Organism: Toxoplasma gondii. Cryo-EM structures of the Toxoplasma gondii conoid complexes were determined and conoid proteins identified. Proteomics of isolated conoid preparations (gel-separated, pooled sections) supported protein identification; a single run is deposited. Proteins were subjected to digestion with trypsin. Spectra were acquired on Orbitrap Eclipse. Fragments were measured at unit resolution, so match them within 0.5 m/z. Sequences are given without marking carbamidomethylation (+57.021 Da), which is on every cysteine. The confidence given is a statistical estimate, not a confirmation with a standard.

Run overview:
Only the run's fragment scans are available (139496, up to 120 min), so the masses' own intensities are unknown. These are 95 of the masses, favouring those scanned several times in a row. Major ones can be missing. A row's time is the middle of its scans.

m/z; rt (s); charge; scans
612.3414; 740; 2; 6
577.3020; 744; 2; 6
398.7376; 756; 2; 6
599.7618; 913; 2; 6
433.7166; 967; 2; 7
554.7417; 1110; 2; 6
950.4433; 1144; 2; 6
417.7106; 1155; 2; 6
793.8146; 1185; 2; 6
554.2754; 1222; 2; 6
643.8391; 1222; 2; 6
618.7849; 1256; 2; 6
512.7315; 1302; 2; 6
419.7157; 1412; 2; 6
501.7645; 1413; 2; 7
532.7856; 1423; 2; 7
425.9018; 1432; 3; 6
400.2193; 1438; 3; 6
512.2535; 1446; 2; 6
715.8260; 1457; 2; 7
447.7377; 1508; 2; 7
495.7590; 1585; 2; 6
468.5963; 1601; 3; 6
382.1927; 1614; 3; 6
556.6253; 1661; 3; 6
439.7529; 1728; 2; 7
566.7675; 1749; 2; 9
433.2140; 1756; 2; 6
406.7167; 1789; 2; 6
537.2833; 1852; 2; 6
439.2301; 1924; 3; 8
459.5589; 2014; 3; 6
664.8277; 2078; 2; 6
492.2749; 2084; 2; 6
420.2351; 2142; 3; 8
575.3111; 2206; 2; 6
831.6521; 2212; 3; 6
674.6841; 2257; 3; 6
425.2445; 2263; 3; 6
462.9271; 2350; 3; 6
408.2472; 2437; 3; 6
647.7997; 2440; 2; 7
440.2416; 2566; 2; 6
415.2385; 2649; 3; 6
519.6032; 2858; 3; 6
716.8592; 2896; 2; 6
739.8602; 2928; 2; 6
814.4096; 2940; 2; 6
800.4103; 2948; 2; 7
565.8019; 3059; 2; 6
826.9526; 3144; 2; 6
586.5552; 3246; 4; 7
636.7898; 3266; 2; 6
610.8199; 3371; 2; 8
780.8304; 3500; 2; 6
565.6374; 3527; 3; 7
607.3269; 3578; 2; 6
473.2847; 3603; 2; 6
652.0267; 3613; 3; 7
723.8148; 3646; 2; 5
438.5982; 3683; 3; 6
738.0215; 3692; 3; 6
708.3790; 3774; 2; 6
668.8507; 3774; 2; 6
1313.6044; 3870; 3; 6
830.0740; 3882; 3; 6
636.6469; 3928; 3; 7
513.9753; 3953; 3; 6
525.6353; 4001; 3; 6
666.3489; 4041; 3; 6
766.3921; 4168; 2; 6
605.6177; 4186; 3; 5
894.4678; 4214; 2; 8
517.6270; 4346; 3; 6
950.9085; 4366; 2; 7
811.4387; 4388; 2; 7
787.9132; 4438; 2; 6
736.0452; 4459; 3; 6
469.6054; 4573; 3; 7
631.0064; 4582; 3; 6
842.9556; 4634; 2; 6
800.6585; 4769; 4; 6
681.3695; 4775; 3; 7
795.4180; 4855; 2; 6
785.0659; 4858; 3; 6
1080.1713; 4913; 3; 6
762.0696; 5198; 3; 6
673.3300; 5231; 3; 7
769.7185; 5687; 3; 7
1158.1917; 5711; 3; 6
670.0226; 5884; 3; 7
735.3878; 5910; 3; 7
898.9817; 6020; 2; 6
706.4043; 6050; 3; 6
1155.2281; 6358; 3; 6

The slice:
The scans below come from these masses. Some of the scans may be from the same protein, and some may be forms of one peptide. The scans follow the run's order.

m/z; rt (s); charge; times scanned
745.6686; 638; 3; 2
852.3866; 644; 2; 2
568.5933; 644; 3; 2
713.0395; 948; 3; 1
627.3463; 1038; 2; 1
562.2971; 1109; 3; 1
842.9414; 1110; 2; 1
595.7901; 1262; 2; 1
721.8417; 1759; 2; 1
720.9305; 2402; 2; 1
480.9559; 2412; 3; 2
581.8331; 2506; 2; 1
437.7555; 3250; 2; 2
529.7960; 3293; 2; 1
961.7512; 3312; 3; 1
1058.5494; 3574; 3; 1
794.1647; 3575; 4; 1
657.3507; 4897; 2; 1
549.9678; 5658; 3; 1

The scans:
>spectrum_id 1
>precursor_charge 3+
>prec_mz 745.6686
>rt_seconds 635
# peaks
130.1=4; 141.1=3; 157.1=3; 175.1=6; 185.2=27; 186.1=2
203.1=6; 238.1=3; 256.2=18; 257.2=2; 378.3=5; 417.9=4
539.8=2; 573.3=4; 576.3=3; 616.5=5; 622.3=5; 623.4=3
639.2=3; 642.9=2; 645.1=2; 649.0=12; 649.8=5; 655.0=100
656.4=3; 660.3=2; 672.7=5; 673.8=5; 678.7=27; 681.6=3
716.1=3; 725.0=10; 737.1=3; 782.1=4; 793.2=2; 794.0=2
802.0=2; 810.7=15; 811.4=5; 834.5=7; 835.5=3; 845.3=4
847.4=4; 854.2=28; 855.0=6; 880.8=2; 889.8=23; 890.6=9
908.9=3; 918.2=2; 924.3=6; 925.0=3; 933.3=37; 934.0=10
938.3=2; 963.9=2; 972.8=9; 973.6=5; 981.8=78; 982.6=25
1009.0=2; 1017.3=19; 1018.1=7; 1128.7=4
Ranked matches: {"TTAPSASGNSTSSHDQRGDGSSK": "99%"}
From: Transmembrane protein (TGME49_206320, S8F2H8)
Assigned peaks:
| m/z | ion |
|---|---|
| 655.0 | y20 3+ |
| 981.8 | y20 2+ |
| 933.3 | y19 2+ |
| 854.2 | y17 2+ |
| 678.7 | y21 3+ |
| 185.2 | b2-H2O |
| 889.8 | y18 2+ |
| 1017.3 | y21 2+ |
| 256.2 | b3-H2O |
| 810.7 | y16 2+ |
| 725.0 | y14 2+ |
| 972.8 | y20-H2O 2+ or y20-NH3 2+ |
| 834.5 | y8 |
| 175.1 | a2 |
| 203.1 | b2 |
| 378.3 | y4 |
| 782.1 | y15 2+ |
| 681.6 | y13 2+ |
| 835.5 | y8 13C |

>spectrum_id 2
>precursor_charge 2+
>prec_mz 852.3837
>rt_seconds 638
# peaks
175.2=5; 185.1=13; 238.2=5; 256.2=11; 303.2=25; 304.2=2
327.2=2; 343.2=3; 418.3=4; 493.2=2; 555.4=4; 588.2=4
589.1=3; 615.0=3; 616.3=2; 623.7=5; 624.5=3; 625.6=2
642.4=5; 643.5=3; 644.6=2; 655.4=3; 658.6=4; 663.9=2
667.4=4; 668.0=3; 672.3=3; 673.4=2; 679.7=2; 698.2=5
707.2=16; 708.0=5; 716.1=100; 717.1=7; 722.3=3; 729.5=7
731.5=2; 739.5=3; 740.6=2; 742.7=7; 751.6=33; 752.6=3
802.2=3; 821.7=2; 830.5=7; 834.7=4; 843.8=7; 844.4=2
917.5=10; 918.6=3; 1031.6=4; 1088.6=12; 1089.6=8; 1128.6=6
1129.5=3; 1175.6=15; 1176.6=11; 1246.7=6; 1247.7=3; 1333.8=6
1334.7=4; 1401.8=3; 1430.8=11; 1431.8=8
Relative to scan 1, the neutral mass is about 531.23 Da lighter. Shifted by that mass, divided by the ion's charge: that scan's y8 to 303.2 (y2 here), y19 2+ to 667.4 (y13 2+ here), y20 2+ to 716.1 (y14 2+ here), y21 2+ to 751.6 (y15 2+ here).
Ranked matches: {"TTAPSASGNSTSSHDQR": "99%"}
From: Transmembrane protein (TGME49_206320, S8F2H8)
Assigned peaks:
| m/z | ion |
|---|---|
| 716.1 | y14 2+ |
| 751.6 | y15 2+ |
| 303.2 | y2 |
| 707.2 | y14-H2O 2+ |
| 1175.6 | y11 |
| 185.1 | b2-H2O |
| 1088.6 | y10 |
| 1430.8 | y14 |
| 1176.6 | y11 13C |
| 256.2 | b3-H2O |
| 917.5 | y8 |
| 1431.8 | y14 13C |
| 1089.6 | y10 13C |
| 830.5 | y7 |
| 729.5 | y6 |
| 1333.8 | y13 |
| 1246.7 | y12 |
| 642.4 | y5 |
| 1031.6 | y9 |
| 418.3 | y3 |
| 667.4 | y13 2+ |
| 555.4 | y4 |
| 1334.7 | y13 13C |
| 1401.8 | b15 |
| 1247.7 | y12 13C |
| 918.6 | y8 13C |
| 655.4 | b8-H2O |
| 616.3 | b7 |

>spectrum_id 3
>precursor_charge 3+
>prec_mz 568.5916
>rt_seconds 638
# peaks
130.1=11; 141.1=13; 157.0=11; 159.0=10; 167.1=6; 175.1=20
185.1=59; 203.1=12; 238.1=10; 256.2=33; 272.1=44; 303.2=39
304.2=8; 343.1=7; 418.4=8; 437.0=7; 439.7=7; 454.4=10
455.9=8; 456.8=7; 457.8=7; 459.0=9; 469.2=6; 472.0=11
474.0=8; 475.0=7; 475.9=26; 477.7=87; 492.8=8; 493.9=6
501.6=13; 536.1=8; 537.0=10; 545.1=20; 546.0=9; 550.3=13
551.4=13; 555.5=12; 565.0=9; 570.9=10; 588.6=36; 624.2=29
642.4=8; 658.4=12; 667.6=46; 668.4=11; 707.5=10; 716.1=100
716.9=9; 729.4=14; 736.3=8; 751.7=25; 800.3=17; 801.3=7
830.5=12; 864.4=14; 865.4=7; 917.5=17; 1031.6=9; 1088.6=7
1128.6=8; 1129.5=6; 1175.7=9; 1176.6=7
The same neutral mass as scan 2, in a different charge state and at about the same time. Shared peaks include scan 2's y7, y8, y9, y10, y11, y13 2+, y14 2+ and y15 2+.
Ranked matches: {"TTAPSASGNSTSSHDQR": "99%"}
From: Transmembrane protein (TGME49_206320, S8F2H8)
Assigned peaks:
| m/z | ion |
|---|---|
| 716.1 | y14 2+ |
| 477.7 | y14 3+ |
| 185.1 | b2-H2O |
| 667.6 | y13 2+ |
| 303.2 | y2 |
| 588.6 | y11 2+ |
| 256.2 | b3-H2O |
| 624.2 | y12 2+ |
| 751.7 | y15 2+ |
| 545.1 | y10 2+ |
| 175.1 | y1 or a2 |
| 917.5 | y8 |
| 729.4 | y6 |
| 501.6 | y15 3+ |
| 203.1 | b2 |
| 830.5 | y7 |
| 658.4 | y13-H2O 2+ |
| 1175.7 | y11 |
| 1031.6 | y9 |
| 642.4 | y5 |
| 418.4 | y3 |
| 1176.6 | y11 13C |
| 1088.6 | y10 |

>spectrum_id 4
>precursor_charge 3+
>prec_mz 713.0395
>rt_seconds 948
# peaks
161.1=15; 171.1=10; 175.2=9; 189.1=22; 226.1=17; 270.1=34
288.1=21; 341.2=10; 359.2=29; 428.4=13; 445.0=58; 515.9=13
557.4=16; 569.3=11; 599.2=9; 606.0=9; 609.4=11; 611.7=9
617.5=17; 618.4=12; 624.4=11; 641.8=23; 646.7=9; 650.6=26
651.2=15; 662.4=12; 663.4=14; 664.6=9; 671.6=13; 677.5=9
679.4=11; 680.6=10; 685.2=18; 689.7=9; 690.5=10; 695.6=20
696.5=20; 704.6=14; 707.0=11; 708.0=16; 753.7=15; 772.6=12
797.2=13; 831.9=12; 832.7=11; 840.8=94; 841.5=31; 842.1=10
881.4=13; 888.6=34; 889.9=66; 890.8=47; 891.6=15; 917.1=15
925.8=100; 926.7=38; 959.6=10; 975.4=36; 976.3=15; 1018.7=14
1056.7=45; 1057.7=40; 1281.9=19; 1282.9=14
Ranked matches: {"TSVAVSSHSPKPAPQSQSSVR": "99%"}
From: Transmembrane protein (TGME49_206320, S8F2H8)
Assigned peaks:
| m/z | ion |
|---|---|
| 925.8 | y18 2+ |
| 840.8 | y16 2+ |
| 889.9 | y17 2+ |
| 445.0 | y8 2+ |
| 1056.7 | y10 |
| 975.4 | y19 2+ |
| 270.1 | b3-H2O |
| 888.6 | y8 |
| 359.2 | b4 |
| 650.6 | y19 3+ |
| 641.8 | y12 2+ |
| 189.1 | b2 |
| 288.1 | b3 |
| 1281.9 | y12 |
| 685.2 | y13 2+ |
| 161.1 | a2 |
| 753.7 | y14 2+ |
| 663.4 | y6 |
| 1282.9 | y12 13C |
| 1018.7 | y20 2+ |
| 797.2 | y15 2+ |
| 772.6 | b16-H2O 2+ |
| 959.6 | y9 |
| 171.1 | b2-H2O |
| 341.2 | b4-H2O |
| 175.2 | y1 |

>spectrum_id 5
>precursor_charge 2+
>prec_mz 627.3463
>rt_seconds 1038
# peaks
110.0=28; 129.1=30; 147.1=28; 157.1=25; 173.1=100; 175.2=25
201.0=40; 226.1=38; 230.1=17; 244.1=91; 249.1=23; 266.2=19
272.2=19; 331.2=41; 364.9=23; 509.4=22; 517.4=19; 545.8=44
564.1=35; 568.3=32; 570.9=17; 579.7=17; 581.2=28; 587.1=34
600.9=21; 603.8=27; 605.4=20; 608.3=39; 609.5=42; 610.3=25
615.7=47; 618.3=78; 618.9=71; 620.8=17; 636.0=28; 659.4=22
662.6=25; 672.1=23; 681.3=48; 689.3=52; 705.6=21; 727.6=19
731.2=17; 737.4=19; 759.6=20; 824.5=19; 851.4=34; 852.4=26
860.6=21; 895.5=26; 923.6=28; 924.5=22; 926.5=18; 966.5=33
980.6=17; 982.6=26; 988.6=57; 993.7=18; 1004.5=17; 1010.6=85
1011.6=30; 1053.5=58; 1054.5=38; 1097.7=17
Ranked matches: {"RPAPSVESVSPK": "99%"}
From: Leucine rich repeat-containing protein (TGME49_294930, A0A125YW80)
Assigned peaks:
| m/z | ion |
|---|---|
| 244.1 | y2 |
| 1010.6 | b10 |
| 618.3 | prec-H2O 2+ |
| 331.2 | y3 |
| 608.3 | b6 |
| 226.1 | a2 or y2-H2O |
| 1011.6 | b10 13C |
| 129.1 | a1 or y1-H2O |
| 147.1 | y1 |
| 923.6 | b9 |
| 982.6 | y10-H2O or a10 |
| 509.4 | b5 |
| 824.5 | b8 |
| 737.4 | b7 |
| 517.4 | y5 |
| 1097.7 | y11 |

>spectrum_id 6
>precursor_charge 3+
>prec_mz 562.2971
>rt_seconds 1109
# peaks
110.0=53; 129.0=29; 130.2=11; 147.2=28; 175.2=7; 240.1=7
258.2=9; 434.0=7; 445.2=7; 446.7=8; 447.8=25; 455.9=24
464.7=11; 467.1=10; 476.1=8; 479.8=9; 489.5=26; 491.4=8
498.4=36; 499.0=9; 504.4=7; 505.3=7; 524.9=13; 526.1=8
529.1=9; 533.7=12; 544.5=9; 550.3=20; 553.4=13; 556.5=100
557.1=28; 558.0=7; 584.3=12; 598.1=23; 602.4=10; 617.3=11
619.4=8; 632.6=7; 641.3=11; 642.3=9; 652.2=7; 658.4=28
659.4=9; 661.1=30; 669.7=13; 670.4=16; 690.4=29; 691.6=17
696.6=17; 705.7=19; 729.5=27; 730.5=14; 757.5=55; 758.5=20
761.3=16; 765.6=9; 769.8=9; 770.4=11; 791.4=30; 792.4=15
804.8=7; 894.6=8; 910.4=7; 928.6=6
Ranked matches: {"RPLFSGVHTAQSGAEK": "99%"}
From: Leucine rich repeat-containing protein (TGME49_294930, A0A125YW80)
Assigned peaks:
| m/z | ion |
|---|---|
| 556.5 | prec-H2O 3+ |
| 757.5 | b7 |
| 110.0 | imm. H |
| 498.4 | b9 2+ |
| 661.1 | b13-H2O 2+ |
| 791.4 | y8 |
| 690.4 | y7 |
| 147.2 | y1 |
| 658.4 | b6 |
| 489.5 | b9-H2O 2+ |
| 447.8 | b8 2+ |
| 598.1 | b11 2+ |
| 758.5 | b7 13C |
| 705.7 | b14 2+ |
| 792.4 | y8 13C |
| 524.9 | b10-H2O 2+ |
| 464.7 | y9 2+ |
| 641.3 | b12 2+ or b6-NH3 |
| 602.4 | y6-NH3 |
| 659.4 | b6 13C |
| 894.6 | b8 |
| 619.4 | y6 |
| 491.4 | y5 |
| 505.3 | y10-H2O 2+ |
| 910.4 | y9-H2O |
| 632.6 | b12-H2O 2+ |
| 928.6 | y9 |

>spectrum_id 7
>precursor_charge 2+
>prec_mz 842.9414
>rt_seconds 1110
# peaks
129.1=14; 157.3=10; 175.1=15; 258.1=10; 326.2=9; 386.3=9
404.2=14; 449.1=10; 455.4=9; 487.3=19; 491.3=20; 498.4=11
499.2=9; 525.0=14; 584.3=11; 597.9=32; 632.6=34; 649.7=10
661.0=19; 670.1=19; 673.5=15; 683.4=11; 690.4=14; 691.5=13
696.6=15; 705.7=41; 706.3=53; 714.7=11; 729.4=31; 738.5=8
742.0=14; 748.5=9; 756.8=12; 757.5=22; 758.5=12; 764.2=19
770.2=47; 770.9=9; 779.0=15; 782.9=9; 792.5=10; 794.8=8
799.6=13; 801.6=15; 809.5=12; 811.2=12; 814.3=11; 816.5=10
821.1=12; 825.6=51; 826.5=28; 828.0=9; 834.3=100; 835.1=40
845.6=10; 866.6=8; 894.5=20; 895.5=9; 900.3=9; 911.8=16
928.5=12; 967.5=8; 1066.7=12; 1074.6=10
Same neutral mass as scan 6, in a different charge state and at about the same time. The peaks in common include that scan's b7, b8, b11 2+, b14 2+, y5, y7 and y9.
Ranked matches: {"RPLFSGVHTAQSGAEK": "99%"}
From: Leucine rich repeat-containing protein (TGME49_294930, A0A125YW80)
Assigned peaks:
| m/z | ion |
|---|---|
| 834.3 | prec-H2O 2+ |
| 770.2 | b15 2+ |
| 705.7 | b14 2+ |
| 597.9 | b11 2+ |
| 729.4 | a7 |
| 757.5 | b7 |
| 491.3 | y5 |
| 894.5 | b8 |
| 129.1 | a1 or y1-H2O |
| 690.4 | y7 |
| 404.2 | y4 |
| 758.5 | b7 13C |
| 1066.7 | b10 |
| 928.5 | y9 |
| 584.3 | b5-NH3 |
| 895.5 | b8 13C |

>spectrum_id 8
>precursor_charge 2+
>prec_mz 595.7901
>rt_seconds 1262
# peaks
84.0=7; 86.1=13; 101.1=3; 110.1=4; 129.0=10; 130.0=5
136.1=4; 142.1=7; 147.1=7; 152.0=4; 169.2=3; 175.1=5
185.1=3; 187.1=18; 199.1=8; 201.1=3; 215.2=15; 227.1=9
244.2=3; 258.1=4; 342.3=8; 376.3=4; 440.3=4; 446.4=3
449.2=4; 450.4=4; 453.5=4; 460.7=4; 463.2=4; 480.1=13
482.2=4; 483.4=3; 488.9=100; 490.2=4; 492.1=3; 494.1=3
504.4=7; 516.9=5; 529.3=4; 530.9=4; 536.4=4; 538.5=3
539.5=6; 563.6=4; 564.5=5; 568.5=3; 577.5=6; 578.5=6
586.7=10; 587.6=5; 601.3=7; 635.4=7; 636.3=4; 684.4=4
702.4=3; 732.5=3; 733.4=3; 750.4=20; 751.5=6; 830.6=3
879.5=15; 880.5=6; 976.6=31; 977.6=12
Ranked matches: {"LTPEDMQTQK": "99%"}
From: Transmembrane protein (TGME49_206320, S8F2H8)
Assigned peaks:
| m/z | ion |
|---|---|
| 488.9 | y8 2+ |
| 976.6 | y8 |
| 750.4 | y6 |
| 187.1 | a2 |
| 215.2 | b2 |
| 879.5 | y7 |
| 480.1 | y8-H2O 2+ |
| 977.6 | y8 13C |
| 586.7 | prec-H2O 2+ |
| 147.1 | y1 |
| 635.4 | y5 |
| 504.4 | y4 |
| 751.5 | y6 13C |
| 880.5 | y7 13C |
| 440.3 | y7 2+ |
| 376.3 | y3 |
| 636.3 | y5 13C |
| 733.4 | y6-NH3 |
| 732.5 | y6-H2O |

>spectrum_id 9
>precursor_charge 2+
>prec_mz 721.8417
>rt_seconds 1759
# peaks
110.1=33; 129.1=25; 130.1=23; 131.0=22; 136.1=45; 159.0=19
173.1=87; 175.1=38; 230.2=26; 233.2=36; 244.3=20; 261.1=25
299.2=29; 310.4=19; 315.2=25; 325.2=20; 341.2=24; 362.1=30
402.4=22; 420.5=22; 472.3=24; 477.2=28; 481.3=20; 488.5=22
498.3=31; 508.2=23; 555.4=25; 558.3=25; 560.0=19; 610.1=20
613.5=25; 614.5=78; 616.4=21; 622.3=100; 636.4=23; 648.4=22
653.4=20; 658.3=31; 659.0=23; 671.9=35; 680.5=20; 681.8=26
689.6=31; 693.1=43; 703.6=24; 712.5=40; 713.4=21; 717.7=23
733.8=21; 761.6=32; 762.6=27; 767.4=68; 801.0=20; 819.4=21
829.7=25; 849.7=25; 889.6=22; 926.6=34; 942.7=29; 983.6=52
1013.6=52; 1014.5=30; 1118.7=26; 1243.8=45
Ranked matches: {"SAASLSSSASSSWSK": "99%"}
From: Leucine rich repeat-containing protein (TGME49_294930, A0A125YW80)
Assigned peaks:
| m/z | ion |
|---|---|
| 1013.6 | y10 |
| 712.5 | prec-H2O 2+ |
| 926.6 | y9 |
| 1014.5 | y10 13C |
| 299.2 | b4-H2O |
| 230.2 | b3 |
| 849.7 | b10 |
| 129.1 | y1-H2O |
| 420.5 | y3 or y8 2+ |
| 402.4 | a5 or y3-H2O |

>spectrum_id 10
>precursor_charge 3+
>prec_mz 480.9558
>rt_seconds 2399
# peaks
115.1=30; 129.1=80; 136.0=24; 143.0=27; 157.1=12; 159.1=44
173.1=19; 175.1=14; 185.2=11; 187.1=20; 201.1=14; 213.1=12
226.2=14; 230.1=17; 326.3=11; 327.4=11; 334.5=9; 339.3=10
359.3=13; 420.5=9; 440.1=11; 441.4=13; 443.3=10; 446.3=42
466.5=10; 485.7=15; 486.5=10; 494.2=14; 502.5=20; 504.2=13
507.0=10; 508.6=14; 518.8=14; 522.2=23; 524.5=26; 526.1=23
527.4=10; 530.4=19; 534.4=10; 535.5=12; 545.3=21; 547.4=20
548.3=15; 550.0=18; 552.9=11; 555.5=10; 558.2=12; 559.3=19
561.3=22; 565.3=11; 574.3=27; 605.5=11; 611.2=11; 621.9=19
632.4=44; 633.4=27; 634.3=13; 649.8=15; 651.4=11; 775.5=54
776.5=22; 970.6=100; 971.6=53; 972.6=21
Ranked matches: {"AAVTKPGALSVSALR": "99%"}
From: Leucine rich repeat-containing protein (TGME49_294930, A0A125YW80)
Assigned peaks:
| m/z | ion |
|---|---|
| 970.6 | y10 |
| 971.6 | y10 13C |
| 632.4 | y6 |
| 446.3 | y4 |
| 115.1 | a2 |
| 143.0 | b2 |
| 545.3 | y5 |
| 550.0 | y11 2+ |
| 649.8 | y13 2+ |
| 175.1 | y1 |
| 359.3 | y3 |
| 443.3 | a5 |
| 527.4 | y5-H2O |

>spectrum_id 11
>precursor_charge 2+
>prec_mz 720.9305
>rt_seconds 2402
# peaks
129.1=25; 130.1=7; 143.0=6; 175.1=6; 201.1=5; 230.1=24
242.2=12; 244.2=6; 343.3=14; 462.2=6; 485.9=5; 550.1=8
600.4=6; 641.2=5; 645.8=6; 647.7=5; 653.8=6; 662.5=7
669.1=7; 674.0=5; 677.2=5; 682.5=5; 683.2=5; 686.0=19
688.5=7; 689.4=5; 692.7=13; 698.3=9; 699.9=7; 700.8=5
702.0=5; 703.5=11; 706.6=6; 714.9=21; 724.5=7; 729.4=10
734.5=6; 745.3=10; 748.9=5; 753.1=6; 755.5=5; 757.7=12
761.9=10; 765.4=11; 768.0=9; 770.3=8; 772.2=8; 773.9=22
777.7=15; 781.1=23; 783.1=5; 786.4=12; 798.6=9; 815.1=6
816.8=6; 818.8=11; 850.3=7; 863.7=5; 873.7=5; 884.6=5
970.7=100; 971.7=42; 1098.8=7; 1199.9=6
Same neutral mass as scan 10, in a different charge state and at about the same time. Recurring here: that scan's b2, y1, y10 and y11 2+.
Ranked matches: {"AAVTKPGALSVSALR": "99%"}
From: Leucine rich repeat-containing protein (TGME49_294930, A0A125YW80)
Assigned peaks:
| m/z | ion |
|---|---|
| 970.7 | y10 |
| 971.7 | y10 13C |
| 343.3 | b4 |
| 242.2 | b3 |
| 745.3 | y7 |
| 798.6 | y8-H2O |
| 550.1 | y11 2+ |
| 1098.8 | y11 |
| 1199.9 | y12 |
| 600.4 | y12 2+ |
| 143.0 | b2 |
| 175.1 | y1 |
| 873.7 | y9 |
| 485.9 | y10 2+ |

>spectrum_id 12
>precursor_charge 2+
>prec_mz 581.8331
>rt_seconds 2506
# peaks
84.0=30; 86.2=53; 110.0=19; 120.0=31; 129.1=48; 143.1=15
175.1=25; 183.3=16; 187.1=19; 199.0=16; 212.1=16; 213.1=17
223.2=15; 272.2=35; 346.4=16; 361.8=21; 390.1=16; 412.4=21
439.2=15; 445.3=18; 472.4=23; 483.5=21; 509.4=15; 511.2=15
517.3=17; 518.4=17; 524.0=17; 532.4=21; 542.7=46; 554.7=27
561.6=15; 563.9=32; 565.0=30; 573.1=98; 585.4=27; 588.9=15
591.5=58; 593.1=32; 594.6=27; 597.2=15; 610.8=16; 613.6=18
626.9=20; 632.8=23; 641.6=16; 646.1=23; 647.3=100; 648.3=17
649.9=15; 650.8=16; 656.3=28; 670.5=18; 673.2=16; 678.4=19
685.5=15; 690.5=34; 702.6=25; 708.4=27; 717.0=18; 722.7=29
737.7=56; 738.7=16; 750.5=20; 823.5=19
Ranked matches: {"EPITHLSLPR": "99%"}
From: Leucine rich repeat-containing protein (TGME49_294930, A0A125YW80)
Assigned peaks:
| m/z | ion |
|---|---|
| 573.1 | prec-H2O 2+ |
| 86.2 | imm. L/I |
| 272.2 | y2 |
| 585.4 | y5 |
| 175.1 | y1 |
| 472.4 | y4 |
| 412.4 | y7 2+ |
| 361.8 | y6 2+ |
| 823.5 | y7 |
| 110.0 | imm. H |
| 517.3 | y9 2+ |
| 199.0 | a2 |

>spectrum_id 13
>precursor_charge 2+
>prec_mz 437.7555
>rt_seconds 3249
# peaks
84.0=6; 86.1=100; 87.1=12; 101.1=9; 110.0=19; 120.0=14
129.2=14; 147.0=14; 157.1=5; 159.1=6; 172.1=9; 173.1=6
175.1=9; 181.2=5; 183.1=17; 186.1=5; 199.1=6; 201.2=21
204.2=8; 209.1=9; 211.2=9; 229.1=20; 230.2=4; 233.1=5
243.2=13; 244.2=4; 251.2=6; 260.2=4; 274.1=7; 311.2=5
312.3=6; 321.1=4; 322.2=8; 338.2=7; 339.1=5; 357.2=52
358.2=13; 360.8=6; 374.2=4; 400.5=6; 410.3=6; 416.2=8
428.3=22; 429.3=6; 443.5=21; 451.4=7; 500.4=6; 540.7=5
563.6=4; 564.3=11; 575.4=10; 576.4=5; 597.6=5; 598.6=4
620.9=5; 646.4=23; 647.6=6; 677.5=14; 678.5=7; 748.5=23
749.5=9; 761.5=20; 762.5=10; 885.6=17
Ranked matches: {"LDAFAPLK": "99%"}
From: Leucine rich repeat-containing protein (TGME49_294930, A0A125YW80)
Assigned peaks:
| m/z | ion |
|---|---|
| 357.2 | y3 |
| 646.4 | y6 |
| 428.3 | y4 |
| 201.2 | a2 |
| 229.1 | b2 |
| 761.5 | y7 |
| 147.0 | y1 |
| 120.0 | imm. F |
| 129.2 | y1-H2O |
| 243.2 | y2-NH3 |
| 358.2 | y3 13C |
| 762.5 | y7 13C |
| 575.4 | y5 |
| 211.2 | b2-H2O |
| 647.6 | y6 13C |
| 500.4 | b5-H2O |
| 410.3 | y4-H2O |
| 576.4 | y5 13C |
| 260.2 | y2 |

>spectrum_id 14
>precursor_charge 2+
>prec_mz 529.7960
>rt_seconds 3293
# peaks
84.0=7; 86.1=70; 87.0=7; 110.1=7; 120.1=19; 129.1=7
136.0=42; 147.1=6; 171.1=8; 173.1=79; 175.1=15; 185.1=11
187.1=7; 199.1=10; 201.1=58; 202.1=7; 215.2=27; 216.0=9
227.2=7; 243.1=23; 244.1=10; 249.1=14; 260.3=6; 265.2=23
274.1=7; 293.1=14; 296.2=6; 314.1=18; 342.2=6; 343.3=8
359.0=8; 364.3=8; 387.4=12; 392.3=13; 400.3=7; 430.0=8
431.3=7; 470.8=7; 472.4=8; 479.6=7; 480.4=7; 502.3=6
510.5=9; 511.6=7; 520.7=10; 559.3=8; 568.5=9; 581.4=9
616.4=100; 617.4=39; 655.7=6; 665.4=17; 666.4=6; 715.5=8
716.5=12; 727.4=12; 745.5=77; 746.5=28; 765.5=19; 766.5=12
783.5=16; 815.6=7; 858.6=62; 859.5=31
Ranked matches: {"SLLEGGDVLR": "99%"}
From: Leucine rich repeat-containing protein (TGME49_294930, A0A125YW80)
Assigned peaks:
| m/z | ion |
|---|---|
| 616.4 | y6 |
| 173.1 | a2 |
| 745.5 | y7 |
| 86.1 | imm. L/I |
| 858.6 | y8 |
| 201.1 | b2 |
| 617.4 | y6 13C |
| 859.5 | y8 13C |
| 746.5 | y7 13C |
| 314.1 | b3 |
| 175.1 | y1 |
| 387.4 | y3 |
| 727.4 | y7-H2O |
| 520.7 | prec-H2O 2+ |
| 430.0 | y8 2+ |
| 559.3 | y5 |
| 502.3 | y4 |
| 296.2 | b3-H2O |

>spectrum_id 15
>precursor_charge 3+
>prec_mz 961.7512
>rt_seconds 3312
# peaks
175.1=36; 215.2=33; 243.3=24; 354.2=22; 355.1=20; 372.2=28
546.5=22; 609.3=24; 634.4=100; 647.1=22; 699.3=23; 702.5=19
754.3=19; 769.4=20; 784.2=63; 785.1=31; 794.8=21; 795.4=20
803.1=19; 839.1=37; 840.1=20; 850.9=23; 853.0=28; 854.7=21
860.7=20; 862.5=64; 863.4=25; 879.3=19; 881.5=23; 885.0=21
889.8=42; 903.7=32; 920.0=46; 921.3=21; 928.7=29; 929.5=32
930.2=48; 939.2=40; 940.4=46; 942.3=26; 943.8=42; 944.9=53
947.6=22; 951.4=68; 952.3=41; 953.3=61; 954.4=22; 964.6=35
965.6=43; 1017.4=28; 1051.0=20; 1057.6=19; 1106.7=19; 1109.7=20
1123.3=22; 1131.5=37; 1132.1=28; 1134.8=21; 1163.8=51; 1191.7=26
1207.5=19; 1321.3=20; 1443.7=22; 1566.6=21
Ranked matches: {"EIEVSPPQHM[Oxidation]YCANTM[Oxidation]TPEQFADR": "65%"}
From: Transmembrane protein (TGME49_206320, S8F2H8), if the peptide is right
Assigned peaks:
| m/z | ion |
|---|---|
| 862.5 | y7 |
| 1163.8 | y19 2+ |
| 175.1 | y1 |
| 215.2 | a2 |
| 1017.4 | b9 |
| 372.2 | b3 |
| 243.3 | b2 |
| 354.2 | b3-H2O |
| 860.7 | y14 2+ |
| 1321.3 | y22 2+ |
| 1051.0 | b18-H2O 2+ |
| 1057.6 | y17-H2O 2+ |

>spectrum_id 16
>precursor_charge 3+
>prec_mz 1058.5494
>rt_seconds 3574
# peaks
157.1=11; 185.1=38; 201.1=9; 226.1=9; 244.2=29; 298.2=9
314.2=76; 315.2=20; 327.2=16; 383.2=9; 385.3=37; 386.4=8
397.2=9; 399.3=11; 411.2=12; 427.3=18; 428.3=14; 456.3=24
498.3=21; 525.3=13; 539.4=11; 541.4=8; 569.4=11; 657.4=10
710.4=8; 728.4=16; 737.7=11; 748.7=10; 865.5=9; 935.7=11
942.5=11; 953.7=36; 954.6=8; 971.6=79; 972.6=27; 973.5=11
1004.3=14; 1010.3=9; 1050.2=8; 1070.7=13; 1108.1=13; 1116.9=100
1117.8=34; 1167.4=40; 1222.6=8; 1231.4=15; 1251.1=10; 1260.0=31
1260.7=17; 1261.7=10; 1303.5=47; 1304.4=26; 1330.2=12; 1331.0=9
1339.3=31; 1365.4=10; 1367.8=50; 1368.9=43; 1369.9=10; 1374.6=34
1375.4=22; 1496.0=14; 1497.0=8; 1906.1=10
Ranked matches: {"IAEIAASGQTPQTPALEKPAEVPGTNSAEAPK": "99%"}
From: Leucine rich repeat-containing protein (TGME49_294930, A0A125YW80)
Assigned peaks:
| m/z | ion |
|---|---|
| 1116.9 | y22 2+ |
| 971.6 | y10 |
| 314.2 | b3 |
| 1367.8 | y14 |
| 1303.5 | y26 2+ |
| 1368.9 | y14 13C |
| 1167.4 | y23 2+ or b12 |
| 185.1 | b2 |
| 953.7 | y19 2+ |
| 1374.6 | y28 2+ |
| 1260.0 | y25 2+ |
| 244.2 | y2 |
| 972.6 | y10 13C |
| 498.3 | b5 |
| 427.3 | b4 |
| 1231.4 | y24 2+ |
| 1004.3 | y20 2+ |
| 1070.7 | y11 |
| 399.3 | a4 |
| 157.1 | a2 |
| 569.4 | b6 |
| 942.5 | b10 |
| 748.7 | y15 2+ |
| 1906.1 | y19 |
| 298.2 | y3-NH3 |
| 226.1 | y2-H2O |
| 541.4 | a6 |

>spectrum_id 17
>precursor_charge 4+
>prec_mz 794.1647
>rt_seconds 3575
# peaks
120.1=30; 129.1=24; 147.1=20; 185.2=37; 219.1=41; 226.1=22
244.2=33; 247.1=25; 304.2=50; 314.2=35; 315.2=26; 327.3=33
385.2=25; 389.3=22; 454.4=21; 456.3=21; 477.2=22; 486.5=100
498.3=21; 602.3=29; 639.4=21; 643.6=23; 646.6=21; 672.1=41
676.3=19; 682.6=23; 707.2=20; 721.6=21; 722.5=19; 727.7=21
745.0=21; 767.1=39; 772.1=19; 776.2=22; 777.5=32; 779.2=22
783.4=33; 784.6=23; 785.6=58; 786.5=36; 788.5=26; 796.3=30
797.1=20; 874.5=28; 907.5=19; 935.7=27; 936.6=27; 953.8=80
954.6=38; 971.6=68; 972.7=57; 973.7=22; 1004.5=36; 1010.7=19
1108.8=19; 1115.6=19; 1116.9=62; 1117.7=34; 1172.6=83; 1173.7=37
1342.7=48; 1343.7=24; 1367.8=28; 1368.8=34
Same neutral mass as scan 16, in a different charge state and at about the same time. The peaks in common include that scan's b2, b3, y2, y10, y14, y19 2+, y20 2+ and y22 2+.
Ranked matches: {"IAEIAASGQTPQTPALEKPAEVPGTNSAEAPK": "90%"}
From: Leucine rich repeat-containing protein (TGME49_294930, A0A125YW80)
Assigned peaks:
| m/z | ion |
|---|---|
| 486.5 | y10 2+ |
| 953.8 | y19 2+ |
| 971.6 | y10 |
| 1116.9 | y22 2+ |
| 185.2 | b2 |
| 1004.5 | y20 2+ |
| 314.2 | b3 |
| 244.2 | y2 |
| 602.3 | y6 |
| 1367.8 | y14 |
| 874.5 | y9 |
| 129.1 | y1-H2O |
| 498.3 | b5 or y5-NH3 |
| 745.0 | y22 3+ |
| 147.1 | y1 |

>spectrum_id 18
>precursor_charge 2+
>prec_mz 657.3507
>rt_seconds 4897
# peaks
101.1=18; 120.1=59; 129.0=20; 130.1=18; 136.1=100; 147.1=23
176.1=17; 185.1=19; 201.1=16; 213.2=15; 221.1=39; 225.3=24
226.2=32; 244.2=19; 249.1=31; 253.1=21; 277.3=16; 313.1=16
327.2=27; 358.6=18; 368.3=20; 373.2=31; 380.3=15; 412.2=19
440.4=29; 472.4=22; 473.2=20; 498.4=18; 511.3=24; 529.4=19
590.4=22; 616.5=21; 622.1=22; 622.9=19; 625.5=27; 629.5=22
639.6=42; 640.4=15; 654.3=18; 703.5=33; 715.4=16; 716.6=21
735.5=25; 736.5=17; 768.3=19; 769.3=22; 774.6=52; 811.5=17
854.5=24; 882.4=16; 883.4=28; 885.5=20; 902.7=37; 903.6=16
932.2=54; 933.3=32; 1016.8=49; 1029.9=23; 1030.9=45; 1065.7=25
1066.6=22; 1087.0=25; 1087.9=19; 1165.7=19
Ranked matches: {"FTYQALAQLMK": "99%"}
From: Transmembrane protein (TGME49_206320, S8F2H8)
Assigned peaks:
| m/z | ion |
|---|---|
| 136.1 | imm. Y |
| 774.6 | y7 |
| 221.1 | a2 |
| 902.7 | y8 |
| 703.5 | y6 |
| 373.2 | y3-H2O |
| 249.1 | b2 |
| 1065.7 | y9 |
| 147.1 | y1 |
| 590.4 | y5 |
| 885.5 | y8-NH3 |
| 412.2 | b3 |
| 903.6 | y8 13C |

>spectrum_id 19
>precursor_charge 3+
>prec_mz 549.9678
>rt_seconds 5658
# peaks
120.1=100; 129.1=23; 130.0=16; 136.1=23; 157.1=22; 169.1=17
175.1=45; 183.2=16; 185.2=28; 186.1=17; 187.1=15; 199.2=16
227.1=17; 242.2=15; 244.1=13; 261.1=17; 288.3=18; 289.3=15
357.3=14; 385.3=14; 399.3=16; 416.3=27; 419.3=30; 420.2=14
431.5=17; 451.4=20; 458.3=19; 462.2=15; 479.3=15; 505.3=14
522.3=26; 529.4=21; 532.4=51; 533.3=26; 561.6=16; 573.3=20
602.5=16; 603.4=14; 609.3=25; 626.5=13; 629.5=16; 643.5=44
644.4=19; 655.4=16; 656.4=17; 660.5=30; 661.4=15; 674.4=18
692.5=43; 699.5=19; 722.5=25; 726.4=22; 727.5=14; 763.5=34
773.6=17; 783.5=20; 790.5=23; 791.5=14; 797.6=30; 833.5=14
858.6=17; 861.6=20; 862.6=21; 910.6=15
Ranked matches: {"LADGLGFLAM[Oxidation]NLQLR": "99%"}
From: Leucine rich repeat-containing protein (TGME49_294930, A0A125YW80)
Assigned peaks:
| m/z | ion |
|---|---|
| 120.1 | imm. F |
| 175.1 | y1 |
| 643.5 | y5 |
| 185.2 | b2 |
| 416.3 | y3 |
| 790.5 | y6 |
| 157.1 | a2 or y1-H2O |
| 529.4 | y4 |
| 861.6 | y7 |
| 644.4 | y5 13C |
| 674.4 | b7 |
| 288.3 | y2 |
| 431.5 | y7 2+ |
| 656.4 | b7-H2O |
| 858.6 | b9 |
| 399.3 | y3-NH3 |
| 561.6 | y9 2+ |
| 357.3 | b4 |
| 791.5 | y6 13C |

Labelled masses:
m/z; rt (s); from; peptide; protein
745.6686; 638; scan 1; TTAPSASGNSTSSHDQRGDGSSK; Transmembrane protein (S8F2H8)
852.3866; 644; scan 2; TTAPSASGNSTSSHDQR; Transmembrane protein (S8F2H8)
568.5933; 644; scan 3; TTAPSASGNSTSSHDQR; Transmembrane protein (S8F2H8)
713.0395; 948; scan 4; TSVAVSSHSPKPAPQSQSSVR; Transmembrane protein (S8F2H8)
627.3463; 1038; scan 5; RPAPSVESVSPK; Leucine rich repeat-containing protein (A0A125YW80)
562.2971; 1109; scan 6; RPLFSGVHTAQSGAEK; Leucine rich repeat-containing protein (A0A125YW80)
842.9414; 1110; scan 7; RPLFSGVHTAQSGAEK; Leucine rich repeat-containing protein (A0A125YW80)
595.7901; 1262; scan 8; LTPEDMQTQK; Transmembrane protein (S8F2H8)
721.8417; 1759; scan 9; SAASLSSSASSSWSK; Leucine rich repeat-containing protein (A0A125YW80)
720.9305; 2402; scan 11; AAVTKPGALSVSALR; Leucine rich repeat-containing protein (A0A125YW80)
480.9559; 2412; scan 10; AAVTKPGALSVSALR; Leucine rich repeat-containing protein (A0A125YW80)
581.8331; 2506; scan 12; EPITHLSLPR; Leucine rich repeat-containing protein (A0A125YW80)
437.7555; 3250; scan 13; LDAFAPLK; Leucine rich repeat-containing protein (A0A125YW80)
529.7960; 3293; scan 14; SLLEGGDVLR; Leucine rich repeat-containing protein (A0A125YW80)
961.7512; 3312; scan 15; EIEVSPPQHM[Oxidation]YCANTM[Oxidation]TPEQFADR (uncertain); Transmembrane protein (S8F2H8), if the peptide is right
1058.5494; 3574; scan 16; IAEIAASGQTPQTPALEKPAEVPGTNSAEAPK; Leucine rich repeat-containing protein (A0A125YW80)
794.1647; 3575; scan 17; IAEIAASGQTPQTPALEKPAEVPGTNSAEAPK; Leucine rich repeat-containing protein (A0A125YW80)
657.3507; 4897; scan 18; FTYQALAQLMK; Transmembrane protein (S8F2H8)
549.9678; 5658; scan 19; LADGLGFLAM[Oxidation]NLQLR; Leucine rich repeat-containing protein (A0A125YW80)

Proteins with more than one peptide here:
- Scans 1, 2, 3, 4, 8 and 18: 5 peptides of Transmembrane protein (TGME49_206320, S8F2H8). These scans cover residues 2-22, 35-57, 60-69 and 236-246 of its 294 residues. Scan 15 may belong here too.
- Scans 5, 6, 7, 9, 10, 11, 12, 13, 14, 16, 17 and 19: 9 peptides of Leucine rich repeat-containing protein (TGME49_294930, A0A125YW80). These scans cover residues 119-134, 139-153, 199-213, 317-358, 411-425, 432-441, 463-470 and 759-770 of its 774 residues.